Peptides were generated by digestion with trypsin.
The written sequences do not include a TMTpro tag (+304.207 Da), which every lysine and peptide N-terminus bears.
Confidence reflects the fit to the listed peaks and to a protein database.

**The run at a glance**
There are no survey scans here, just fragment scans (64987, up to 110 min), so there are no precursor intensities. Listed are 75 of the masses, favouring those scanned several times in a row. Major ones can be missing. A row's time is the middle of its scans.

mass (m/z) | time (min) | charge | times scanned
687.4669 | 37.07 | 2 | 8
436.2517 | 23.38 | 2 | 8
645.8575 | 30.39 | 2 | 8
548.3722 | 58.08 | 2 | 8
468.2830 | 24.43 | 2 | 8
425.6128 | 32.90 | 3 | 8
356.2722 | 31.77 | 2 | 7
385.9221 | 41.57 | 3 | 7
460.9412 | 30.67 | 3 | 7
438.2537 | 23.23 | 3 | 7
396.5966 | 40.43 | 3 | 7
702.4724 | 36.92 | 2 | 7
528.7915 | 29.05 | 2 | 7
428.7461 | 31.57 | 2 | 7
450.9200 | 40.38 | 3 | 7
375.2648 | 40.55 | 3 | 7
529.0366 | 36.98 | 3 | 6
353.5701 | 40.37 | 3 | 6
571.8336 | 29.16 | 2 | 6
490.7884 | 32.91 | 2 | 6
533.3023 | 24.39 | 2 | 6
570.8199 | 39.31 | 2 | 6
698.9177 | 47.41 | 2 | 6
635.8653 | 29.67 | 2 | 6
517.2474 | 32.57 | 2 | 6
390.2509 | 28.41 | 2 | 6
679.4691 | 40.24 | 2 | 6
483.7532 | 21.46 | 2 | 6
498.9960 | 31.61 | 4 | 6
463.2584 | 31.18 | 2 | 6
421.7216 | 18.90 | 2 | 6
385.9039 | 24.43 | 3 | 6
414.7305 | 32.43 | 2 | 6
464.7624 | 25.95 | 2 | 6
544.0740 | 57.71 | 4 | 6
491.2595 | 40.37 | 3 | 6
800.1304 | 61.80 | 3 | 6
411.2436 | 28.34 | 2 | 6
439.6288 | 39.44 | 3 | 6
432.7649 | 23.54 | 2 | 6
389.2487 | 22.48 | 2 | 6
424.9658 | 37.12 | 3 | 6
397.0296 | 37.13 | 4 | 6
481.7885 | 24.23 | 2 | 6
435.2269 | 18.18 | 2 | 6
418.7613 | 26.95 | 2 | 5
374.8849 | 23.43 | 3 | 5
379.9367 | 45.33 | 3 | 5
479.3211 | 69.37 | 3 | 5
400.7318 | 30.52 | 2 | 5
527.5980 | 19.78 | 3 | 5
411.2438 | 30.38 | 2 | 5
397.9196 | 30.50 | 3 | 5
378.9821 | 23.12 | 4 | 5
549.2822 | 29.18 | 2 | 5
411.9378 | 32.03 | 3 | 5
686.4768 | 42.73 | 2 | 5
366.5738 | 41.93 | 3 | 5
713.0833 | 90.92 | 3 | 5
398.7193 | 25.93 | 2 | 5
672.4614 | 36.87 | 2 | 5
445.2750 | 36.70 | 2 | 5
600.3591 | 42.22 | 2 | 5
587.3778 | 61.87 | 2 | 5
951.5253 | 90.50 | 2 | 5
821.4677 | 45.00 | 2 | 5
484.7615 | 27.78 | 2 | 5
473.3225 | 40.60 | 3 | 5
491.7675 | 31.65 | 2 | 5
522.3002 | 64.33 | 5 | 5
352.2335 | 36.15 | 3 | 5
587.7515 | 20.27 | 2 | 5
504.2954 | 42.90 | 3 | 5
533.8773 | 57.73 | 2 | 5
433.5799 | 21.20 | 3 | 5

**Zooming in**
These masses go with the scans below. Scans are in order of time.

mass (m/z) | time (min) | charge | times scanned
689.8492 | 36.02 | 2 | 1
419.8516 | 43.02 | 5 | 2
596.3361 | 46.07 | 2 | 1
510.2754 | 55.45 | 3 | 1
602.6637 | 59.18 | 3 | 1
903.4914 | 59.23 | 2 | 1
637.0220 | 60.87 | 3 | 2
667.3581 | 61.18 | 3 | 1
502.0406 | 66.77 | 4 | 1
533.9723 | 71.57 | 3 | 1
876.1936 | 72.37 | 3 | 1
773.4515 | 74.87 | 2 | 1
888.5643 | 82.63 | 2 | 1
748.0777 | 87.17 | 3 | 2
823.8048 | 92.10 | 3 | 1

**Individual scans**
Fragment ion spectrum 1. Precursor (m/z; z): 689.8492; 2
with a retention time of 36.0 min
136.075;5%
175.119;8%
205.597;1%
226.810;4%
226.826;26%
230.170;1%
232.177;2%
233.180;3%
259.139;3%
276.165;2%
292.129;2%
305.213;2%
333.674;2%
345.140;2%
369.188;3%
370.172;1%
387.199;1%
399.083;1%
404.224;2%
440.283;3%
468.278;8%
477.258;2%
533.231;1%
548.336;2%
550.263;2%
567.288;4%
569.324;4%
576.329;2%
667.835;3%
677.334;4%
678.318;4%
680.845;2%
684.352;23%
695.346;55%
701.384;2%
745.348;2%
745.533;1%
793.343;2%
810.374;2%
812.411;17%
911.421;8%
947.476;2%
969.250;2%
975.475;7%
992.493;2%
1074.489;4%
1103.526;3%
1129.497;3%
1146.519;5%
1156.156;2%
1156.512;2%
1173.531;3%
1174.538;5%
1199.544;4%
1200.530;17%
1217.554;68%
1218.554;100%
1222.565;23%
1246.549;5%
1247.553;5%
Interpretation: YTDQYQTR - 99%
Peak assignments:
- 136.08: Imm-Y
- 175.12: y1
- 259.14: y2-NH3
- 276.17: y2
- 305.21: cleaved tag
- 345.14: internal-TDQ
- 387.20: y3-NH3
- 404.22: y3
- 440.28: a1
- 468.28: b1
- 550.26: y4-NH3
- 567.29: y4
- 569.32: b2
- 677.33: y5-H2O
- 678.32: y5-NH3
- 680.85: p-H2O^2
- 684.35: b3
- 695.35: y5
- 793.34: y6-NH3
- 810.37: y6
- 812.41: b4
- 911.42: y7
- 947.48: a5
- 975.48: b5
- 1103.53: b6

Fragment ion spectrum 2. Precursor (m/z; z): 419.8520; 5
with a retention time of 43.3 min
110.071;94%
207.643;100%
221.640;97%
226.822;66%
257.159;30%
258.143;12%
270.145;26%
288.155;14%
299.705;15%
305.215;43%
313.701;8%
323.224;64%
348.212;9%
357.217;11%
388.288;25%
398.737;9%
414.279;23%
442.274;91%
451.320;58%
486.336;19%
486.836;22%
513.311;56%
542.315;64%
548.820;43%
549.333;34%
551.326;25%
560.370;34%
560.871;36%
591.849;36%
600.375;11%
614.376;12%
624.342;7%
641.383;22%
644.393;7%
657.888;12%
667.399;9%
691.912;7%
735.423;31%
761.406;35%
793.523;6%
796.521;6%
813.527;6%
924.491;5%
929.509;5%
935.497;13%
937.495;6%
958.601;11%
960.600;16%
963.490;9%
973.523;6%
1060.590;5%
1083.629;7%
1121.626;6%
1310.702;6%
Interpretation: no confident match

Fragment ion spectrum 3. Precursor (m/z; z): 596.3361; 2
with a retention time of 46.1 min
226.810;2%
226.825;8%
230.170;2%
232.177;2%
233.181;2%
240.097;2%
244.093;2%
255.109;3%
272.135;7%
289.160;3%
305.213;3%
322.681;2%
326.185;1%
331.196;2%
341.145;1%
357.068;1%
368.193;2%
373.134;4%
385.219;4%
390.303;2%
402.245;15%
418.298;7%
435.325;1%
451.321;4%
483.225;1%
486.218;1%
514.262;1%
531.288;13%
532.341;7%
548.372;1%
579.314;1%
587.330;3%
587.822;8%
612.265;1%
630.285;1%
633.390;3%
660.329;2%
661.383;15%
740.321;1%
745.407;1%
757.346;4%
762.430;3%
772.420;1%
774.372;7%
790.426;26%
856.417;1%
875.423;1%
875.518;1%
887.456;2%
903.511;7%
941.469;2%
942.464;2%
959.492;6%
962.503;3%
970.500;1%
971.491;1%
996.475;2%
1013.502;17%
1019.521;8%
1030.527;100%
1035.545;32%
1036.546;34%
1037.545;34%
Interpretation: LNEELNR - 95%
Peak assignments:
- 272.14: y2-NH3
- 289.16: y2
- 305.21: cleaved tag
- 373.13: internal-NEE
- 385.22: y3-NH3
- 390.30: a1
- 402.25: y3
- 418.30: b1
- 486.22: internal-NEEL
- 514.26: y4-NH3
- 531.29: y4
- 532.34: b2
- 587.33: p-H2O^2
- 587.82: p-NH3^2
- 633.39: a3
- 660.33: y5
- 661.38: b3
- 757.35: y6-NH3
- 762.43: a4
- 772.42: b4-H2O
- 774.37: y6
- 790.43: b4
- 875.52: a5
- 903.51: b5

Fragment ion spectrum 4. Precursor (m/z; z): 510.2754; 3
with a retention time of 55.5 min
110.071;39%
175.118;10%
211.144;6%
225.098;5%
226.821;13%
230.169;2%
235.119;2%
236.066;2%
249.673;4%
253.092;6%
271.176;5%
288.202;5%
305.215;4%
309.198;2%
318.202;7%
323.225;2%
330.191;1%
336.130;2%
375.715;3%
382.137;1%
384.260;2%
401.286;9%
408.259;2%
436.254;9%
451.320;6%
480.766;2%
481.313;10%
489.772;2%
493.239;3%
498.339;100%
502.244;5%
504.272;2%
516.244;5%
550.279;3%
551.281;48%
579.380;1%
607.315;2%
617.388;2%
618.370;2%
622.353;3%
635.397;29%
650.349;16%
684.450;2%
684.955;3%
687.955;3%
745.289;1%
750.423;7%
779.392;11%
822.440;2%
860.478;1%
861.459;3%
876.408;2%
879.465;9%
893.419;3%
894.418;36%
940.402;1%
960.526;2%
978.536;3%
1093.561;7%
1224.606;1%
Interpretation: MDVEDHPLIR - 99%
Peak assignments:
- 110.07: Imm-H
- 175.12: y1
- 211.14: internal-PL
- 225.10: internal-DH-CO
- 235.12: internal-HP
- 249.67: y4^2
- 253.09: internal-DH
- 271.18: y2-NH3
- 288.20: y2
- 305.22: cleaved tag
- 318.20: y5^2
- 375.72: y6^2
- 382.14: internal-EDH
- 384.26: y3-NH3
- 401.29: y3
- 408.26: a1
- 436.25: b1
- 480.77: y8-H2O^2
- 481.31: y4-NH3
- 489.77: y8^2
- 498.34: y4
- 504.27: p-H2O^3
- 516.24: b6^2
- 551.28: b2
- 618.37: y5-NH3
- 622.35: a3
- 635.40: y5
- 650.35: b3
- 750.42: y6
- 779.39: b4
- 861.46: y7-H2O
- 876.41: b5-H2O
- 879.47: y7
- 894.42: b5
- 960.53: y8-H2O
- 978.54: y8
- 1093.56: y9

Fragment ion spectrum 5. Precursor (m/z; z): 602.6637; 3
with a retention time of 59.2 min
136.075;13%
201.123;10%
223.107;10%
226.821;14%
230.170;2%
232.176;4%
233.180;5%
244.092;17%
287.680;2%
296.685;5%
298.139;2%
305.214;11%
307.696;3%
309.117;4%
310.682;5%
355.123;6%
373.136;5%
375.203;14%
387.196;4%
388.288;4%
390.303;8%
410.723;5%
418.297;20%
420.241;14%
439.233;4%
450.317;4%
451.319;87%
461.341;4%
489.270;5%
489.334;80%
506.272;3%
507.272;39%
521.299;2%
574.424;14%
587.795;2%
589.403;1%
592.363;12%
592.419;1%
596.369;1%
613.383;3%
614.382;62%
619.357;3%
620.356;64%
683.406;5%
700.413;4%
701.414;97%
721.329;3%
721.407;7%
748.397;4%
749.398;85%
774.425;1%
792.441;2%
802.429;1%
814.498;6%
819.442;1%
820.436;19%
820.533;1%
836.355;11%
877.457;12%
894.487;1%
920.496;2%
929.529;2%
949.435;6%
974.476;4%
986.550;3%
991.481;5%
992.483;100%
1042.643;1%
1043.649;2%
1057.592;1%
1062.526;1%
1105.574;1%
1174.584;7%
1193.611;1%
Interpretation: DSIEAGDISYK - 99%
Peak assignments:
- 136.08: Imm-Y
- 201.12: internal-SI
- 244.09: internal-AGD
- 305.21: cleaved tag
- 307.70: y2^2
- 373.14: internal-EAGD
- 420.24: b1
- 451.32: y1
- 507.27: b2
- 592.36: a3
- 596.37: y2-H2O
- 614.38: y2
- 620.36: b3
- 683.41: y3-H2O
- 701.41: y3
- 721.41: a4
- 749.40: b4
- 792.44: a5
- 802.43: b5-H2O
- 814.50: y4
- 820.44: b5
- 877.46: b6
- 929.53: y5
- 974.48: b7-H2O
- 986.55: y6
- 992.48: b7
- 1057.59: y7
- 1105.57: b8
- 1174.58: b9-H2O

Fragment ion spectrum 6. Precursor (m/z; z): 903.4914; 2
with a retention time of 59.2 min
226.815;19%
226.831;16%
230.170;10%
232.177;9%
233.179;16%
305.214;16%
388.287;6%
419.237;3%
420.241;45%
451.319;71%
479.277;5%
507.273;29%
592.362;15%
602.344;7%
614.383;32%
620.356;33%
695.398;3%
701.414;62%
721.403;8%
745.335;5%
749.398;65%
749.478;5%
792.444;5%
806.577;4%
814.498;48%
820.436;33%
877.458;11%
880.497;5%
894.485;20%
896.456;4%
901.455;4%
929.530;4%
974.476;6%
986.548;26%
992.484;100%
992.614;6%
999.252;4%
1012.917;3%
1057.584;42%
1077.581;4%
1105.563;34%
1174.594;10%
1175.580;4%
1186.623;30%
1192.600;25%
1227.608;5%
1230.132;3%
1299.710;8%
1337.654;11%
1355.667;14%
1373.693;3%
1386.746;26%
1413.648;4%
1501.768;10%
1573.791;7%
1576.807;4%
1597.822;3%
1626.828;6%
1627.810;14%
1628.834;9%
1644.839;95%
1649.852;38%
Same neutral mass as scan 5, in a different charge state and at about the same time. The peaks in common include that scan's b8, y1, y2, y3, y4, y5, y6 and y7.
Interpretation: DSIEAGDISYK - 99%
Peak assignments:
- 305.21: cleaved tag
- 420.24: b1
- 451.32: y1
- 479.28: a2
- 507.27: b2
- 592.36: a3
- 602.34: b3-H2O
- 614.38: y2
- 620.36: b3
- 701.41: y3
- 721.40: a4
- 749.40: b4
- 792.44: a5
- 814.50: y4
- 820.44: b5
- 877.46: b6
- 894.49: p-H2O^2
- 929.53: y5
- 974.48: b7-H2O
- 986.55: y6
- 992.48: b7
- 1057.58: y7
- 1077.58: a8
- 1105.56: b8
- 1174.59: b9-H2O
- 1186.62: y8
- 1192.60: b9
- 1299.71: y9
- 1337.65: b10-H2O
- 1355.67: b10
- 1386.75: y10

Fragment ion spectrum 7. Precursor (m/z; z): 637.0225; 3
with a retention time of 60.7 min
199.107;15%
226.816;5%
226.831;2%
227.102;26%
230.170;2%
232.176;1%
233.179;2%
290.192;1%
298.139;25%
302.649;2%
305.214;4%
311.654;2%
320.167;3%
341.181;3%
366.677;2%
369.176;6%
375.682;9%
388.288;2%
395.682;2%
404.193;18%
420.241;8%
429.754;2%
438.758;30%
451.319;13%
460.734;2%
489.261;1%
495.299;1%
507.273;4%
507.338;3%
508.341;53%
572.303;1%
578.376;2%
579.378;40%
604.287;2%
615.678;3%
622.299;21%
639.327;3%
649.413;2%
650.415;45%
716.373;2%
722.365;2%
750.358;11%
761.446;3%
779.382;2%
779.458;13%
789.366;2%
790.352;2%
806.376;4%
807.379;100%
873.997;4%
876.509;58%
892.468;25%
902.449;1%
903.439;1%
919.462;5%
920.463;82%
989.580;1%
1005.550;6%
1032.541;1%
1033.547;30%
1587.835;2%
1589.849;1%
Interpretation: DSDQGLIPEAAGK - 99%
Peak assignments:
- 199.11: internal-PE-CO
- 227.10: internal-PE
- 290.19: y3^2
- 298.14: internal-PEA
- 305.21: cleaved tag
- 369.18: internal-PEAA
- 420.24: b1
- 429.75: y6-H2O^2
- 438.76: y6^2
- 451.32: y1
- 489.26: b2-H2O
- 495.30: y7^2
- 507.27: b2
- 508.34: y2
- 579.38: y3
- 604.29: b3-H2O
- 622.30: b3
- 650.42: y4
- 722.37: a4
- 750.36: b4
- 761.45: y5-H2O
- 779.38: a5
- 779.46: y5
- 789.37: b5-H2O
- 790.35: b5-NH3
- 807.38: b5
- 876.51: y6
- 892.47: a6
- 902.45: b6-H2O
- 903.44: b6-NH3
- 920.46: b6
- 1005.55: a7
- 1033.55: b7

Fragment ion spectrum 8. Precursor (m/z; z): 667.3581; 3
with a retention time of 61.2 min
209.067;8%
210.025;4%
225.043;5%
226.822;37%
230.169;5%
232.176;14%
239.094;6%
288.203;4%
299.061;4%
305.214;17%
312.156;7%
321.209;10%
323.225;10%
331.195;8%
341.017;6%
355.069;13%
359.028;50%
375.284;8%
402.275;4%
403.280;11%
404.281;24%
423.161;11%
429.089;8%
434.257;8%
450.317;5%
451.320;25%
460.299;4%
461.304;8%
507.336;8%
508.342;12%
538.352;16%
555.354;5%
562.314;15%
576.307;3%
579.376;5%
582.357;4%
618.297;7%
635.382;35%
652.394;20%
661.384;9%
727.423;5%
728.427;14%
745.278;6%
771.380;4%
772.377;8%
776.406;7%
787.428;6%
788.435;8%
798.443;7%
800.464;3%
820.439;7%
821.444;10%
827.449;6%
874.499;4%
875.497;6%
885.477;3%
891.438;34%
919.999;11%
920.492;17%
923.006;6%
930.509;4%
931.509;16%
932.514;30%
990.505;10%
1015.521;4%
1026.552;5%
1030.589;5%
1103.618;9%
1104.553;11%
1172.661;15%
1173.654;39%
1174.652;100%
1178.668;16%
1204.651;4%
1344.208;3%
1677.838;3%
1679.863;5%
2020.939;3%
Interpretation: EQVDDVNMLNSK - 99%
Peak assignments:
- 305.21: cleaved tag
- 434.26: b1
- 451.32: y1
- 538.35: y2
- 562.31: b2
- 652.39: y3
- 661.38: b3
- 776.41: b4
- 891.44: b5
- 990.51: b6
- 1104.55: b7

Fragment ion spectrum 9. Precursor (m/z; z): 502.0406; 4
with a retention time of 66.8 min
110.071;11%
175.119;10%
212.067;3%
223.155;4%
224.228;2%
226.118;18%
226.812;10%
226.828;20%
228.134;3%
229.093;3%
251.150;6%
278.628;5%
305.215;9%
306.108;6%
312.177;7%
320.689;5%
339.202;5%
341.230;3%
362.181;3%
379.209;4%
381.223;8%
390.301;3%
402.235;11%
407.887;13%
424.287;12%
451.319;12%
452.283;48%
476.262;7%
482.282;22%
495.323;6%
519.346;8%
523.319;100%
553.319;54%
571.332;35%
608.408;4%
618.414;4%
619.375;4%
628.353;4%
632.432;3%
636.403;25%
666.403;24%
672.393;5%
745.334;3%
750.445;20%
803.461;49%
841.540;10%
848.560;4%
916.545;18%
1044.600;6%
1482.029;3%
Interpretation: FALNNPQIHIAGLHR - 99%
Peak assignments:
- 110.07: Imm-H
- 175.12: y1
- 223.16: internal-IH-CO
- 226.12: internal-PQ
- 228.13: internal-LN
- 229.09: internal-NN
- 251.15: internal-IH
- 305.22: cleaved tag
- 312.18: y2
- 339.20: internal-PQI
- 379.21: internal-QIH
- 381.22: y10^3
- 402.24: y7^2
- 424.29: a1
- 452.28: b1
- 476.26: internal-PQIH
- 482.28: y4
- 495.32: a2
- 523.32: b2
- 553.32: y5
- 571.33: y10^2
- 608.41: a3
- 628.35: y11^2
- 636.40: b3
- 666.40: y6
- 750.45: b4
- 803.46: y7
- 916.55: y8
- 1044.60: y9

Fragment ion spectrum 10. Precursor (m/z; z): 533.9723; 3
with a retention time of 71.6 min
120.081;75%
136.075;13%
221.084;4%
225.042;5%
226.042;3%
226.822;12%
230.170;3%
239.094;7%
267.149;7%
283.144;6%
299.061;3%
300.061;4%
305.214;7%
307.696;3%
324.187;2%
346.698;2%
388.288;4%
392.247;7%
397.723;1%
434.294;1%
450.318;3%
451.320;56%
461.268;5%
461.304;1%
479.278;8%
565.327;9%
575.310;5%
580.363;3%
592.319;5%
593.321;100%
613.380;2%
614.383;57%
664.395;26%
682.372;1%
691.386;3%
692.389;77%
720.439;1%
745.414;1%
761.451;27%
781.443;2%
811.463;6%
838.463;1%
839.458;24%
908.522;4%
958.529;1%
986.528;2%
Interpretation: SSNVFFYK - 99%
Peak assignments:
- 120.08: Imm-F
- 136.08: Imm-Y
- 305.21: cleaved tag
- 307.70: y2^2
- 392.25: b1
- 434.29: y1-NH3
- 451.32: y1
- 461.27: b2-H2O
- 479.28: b2
- 565.33: a3
- 575.31: b3-H2O
- 593.32: b3
- 614.38: y2
- 664.40: a4
- 692.39: b4
- 761.45: y3
- 811.46: a5
- 839.46: b5
- 908.52: y4
- 958.53: a6
- 986.53: b6

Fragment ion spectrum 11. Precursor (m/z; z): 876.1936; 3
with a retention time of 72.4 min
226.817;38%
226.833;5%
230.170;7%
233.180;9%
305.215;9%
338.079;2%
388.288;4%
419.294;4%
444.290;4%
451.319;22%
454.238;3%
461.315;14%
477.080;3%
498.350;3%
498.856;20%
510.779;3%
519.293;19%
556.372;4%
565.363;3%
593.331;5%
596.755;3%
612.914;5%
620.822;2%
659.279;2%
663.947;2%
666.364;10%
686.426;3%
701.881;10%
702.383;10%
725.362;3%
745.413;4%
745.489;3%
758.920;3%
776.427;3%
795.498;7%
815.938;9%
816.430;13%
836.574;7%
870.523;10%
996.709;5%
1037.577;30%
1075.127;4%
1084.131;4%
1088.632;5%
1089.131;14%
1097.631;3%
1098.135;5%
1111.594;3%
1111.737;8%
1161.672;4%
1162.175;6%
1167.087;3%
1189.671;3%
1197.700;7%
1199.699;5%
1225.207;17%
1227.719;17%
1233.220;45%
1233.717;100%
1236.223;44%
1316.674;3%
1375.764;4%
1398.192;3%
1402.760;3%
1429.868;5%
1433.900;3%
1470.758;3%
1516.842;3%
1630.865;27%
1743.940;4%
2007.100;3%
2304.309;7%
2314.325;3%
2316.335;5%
Interpretation: RPQHVDFFALDLKK - 99%
Peak assignments:
- 305.22: cleaved tag
- 451.32: y1
- 461.32: b1
- 498.86: y3^2
- 510.78: b6-NH3^2
- 519.29: b6^2
- 556.37: y4^2
- 612.91: y5^2
- 666.36: b8^2
- 686.43: b3
- 701.88: b9^2
- 702.38: b9^2 13C
- 795.50: y8^2
- 815.94: b11^2
- 870.52: p-NH3^3
- 996.71: y3
- 1037.58: b6
- 1075.13: y13-NH3^2
- 1088.63: b13^2
- 1089.13: b13^2 13C
- 1111.74: y4
- 1402.76: b9
- 1630.87: b11
- 1743.94: b12

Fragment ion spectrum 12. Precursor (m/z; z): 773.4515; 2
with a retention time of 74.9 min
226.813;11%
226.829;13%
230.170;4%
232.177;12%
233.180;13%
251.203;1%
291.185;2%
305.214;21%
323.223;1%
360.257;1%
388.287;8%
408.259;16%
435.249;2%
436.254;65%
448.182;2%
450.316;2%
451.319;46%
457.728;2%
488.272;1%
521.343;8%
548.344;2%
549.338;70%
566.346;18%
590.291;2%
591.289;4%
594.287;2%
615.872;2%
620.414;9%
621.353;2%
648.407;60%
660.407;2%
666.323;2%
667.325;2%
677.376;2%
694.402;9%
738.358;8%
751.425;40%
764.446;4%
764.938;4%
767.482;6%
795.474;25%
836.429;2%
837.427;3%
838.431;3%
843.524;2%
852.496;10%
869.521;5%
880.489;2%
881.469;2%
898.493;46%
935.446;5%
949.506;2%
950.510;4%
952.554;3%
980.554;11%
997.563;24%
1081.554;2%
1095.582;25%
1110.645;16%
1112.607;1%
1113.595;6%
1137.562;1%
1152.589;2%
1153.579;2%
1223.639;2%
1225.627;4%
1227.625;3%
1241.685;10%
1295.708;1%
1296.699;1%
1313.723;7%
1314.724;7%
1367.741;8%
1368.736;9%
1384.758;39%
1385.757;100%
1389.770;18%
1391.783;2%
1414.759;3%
Interpretation: MLVFGQDK - 99%
Peak assignments:
- 305.21: cleaved tag
- 408.26: a1
- 436.25: b1
- 448.18: internal-FGQD
- 451.32: y1
- 521.34: a2
- 549.34: b2
- 566.35: y2
- 620.41: a3
- 648.41: b3
- 677.38: y3-NH3
- 694.40: y3
- 751.43: y4
- 764.45: p-H2O^2
- 764.94: p-NH3^2
- 767.48: a4
- 795.47: b4
- 852.50: b5
- 880.49: y5-H2O
- 881.47: y5-NH3
- 898.49: y5
- 952.55: a6
- 980.55: b6
- 997.56: y6
- 1095.58: b7
- 1110.65: y7

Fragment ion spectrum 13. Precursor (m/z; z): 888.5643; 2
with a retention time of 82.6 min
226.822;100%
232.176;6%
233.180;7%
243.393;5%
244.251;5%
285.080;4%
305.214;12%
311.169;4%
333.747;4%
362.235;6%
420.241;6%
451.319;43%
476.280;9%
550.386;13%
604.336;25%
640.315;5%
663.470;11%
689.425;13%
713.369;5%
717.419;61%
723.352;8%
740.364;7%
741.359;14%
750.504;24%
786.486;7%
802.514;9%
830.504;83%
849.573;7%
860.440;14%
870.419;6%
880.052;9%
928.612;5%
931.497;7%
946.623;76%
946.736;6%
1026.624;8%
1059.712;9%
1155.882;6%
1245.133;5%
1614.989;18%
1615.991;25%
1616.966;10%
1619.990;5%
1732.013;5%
Interpretation: GNQLLPVSLVK - 99%
Peak assignments:
- 305.21: cleaved tag
- 362.24: b1
- 451.32: y1
- 476.28: b2
- 550.39: y2
- 604.34: b3
- 663.47: y3
- 689.43: a4
- 717.42: b4
- 750.50: y4
- 802.51: a5
- 830.50: b5
- 849.57: y5
- 880.05: p-NH3^2
- 928.61: y6-H2O
- 946.62: y6
- 1026.62: b7
- 1059.71: y7

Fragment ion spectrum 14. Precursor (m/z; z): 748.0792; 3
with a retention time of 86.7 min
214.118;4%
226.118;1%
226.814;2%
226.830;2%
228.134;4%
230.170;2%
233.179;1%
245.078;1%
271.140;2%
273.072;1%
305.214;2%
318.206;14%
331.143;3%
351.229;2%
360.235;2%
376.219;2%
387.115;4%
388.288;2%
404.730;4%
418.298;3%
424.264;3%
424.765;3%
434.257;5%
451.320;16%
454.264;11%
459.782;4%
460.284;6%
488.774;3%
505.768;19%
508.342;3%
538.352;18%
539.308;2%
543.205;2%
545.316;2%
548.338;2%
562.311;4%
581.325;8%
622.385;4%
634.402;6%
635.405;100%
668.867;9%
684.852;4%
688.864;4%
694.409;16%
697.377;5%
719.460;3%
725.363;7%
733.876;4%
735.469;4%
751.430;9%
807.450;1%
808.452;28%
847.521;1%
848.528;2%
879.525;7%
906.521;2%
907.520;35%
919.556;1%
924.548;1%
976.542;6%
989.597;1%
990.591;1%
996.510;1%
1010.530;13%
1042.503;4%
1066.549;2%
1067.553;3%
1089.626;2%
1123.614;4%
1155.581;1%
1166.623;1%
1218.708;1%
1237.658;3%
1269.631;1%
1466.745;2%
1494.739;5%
Interpretation: EGSIRFAAEQPENGK isolated at M+1 - 60%
Peak assignments:
- 305.21: cleaved tag
- 376.22: y4^2
- 434.26: b1
- 451.32: y1
- 488.77: y6^2
- 508.34: y2
- 622.39: y3
- 688.86: b10-NH3^2
- 697.38: b10^2
- 751.43: y4
- 976.54: y6

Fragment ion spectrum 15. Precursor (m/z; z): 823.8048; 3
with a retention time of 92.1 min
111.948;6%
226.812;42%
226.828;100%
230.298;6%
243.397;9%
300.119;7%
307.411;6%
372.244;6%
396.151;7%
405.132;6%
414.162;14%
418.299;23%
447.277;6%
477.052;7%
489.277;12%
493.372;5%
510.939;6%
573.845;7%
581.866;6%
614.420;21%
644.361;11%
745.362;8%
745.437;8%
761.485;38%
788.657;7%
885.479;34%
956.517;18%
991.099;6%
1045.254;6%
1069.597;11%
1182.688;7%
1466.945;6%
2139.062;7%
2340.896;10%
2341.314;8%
Interpretation: IPVFPDSNLLLAPAIDTVNR - 90%
Peak assignments:
- 300.12: internal-PDS
- 414.16: internal-PDSN
- 418.30: b1
- 489.28: y4
- 614.42: b3
- 761.49: b4
- 885.48: y8
- 956.52: y9
- 1069.60: y10
- 1182.69: y11

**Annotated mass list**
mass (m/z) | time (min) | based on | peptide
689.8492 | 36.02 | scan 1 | YTDQYQTR
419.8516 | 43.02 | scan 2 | unlabelled
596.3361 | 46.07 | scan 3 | LNEELNR
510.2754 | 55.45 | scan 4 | MDVEDHPLIR
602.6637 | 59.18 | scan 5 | DSIEAGDISYK
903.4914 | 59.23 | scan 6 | DSIEAGDISYK
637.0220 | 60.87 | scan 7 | DSDQGLIPEAAGK
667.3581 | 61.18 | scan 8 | EQVDDVNMLNSK
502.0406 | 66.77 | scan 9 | FALNNPQIHIAGLHR
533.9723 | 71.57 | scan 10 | SSNVFFYK
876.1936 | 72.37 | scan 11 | RPQHVDFFALDLKK
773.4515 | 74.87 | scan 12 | MLVFGQDK
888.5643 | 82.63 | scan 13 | GNQLLPVSLVK
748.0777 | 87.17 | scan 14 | EGSIRFAAEQPENGK isolated at M+1 (uncertain)
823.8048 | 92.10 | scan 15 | IPVFPDSNLLLAPAIDTVNR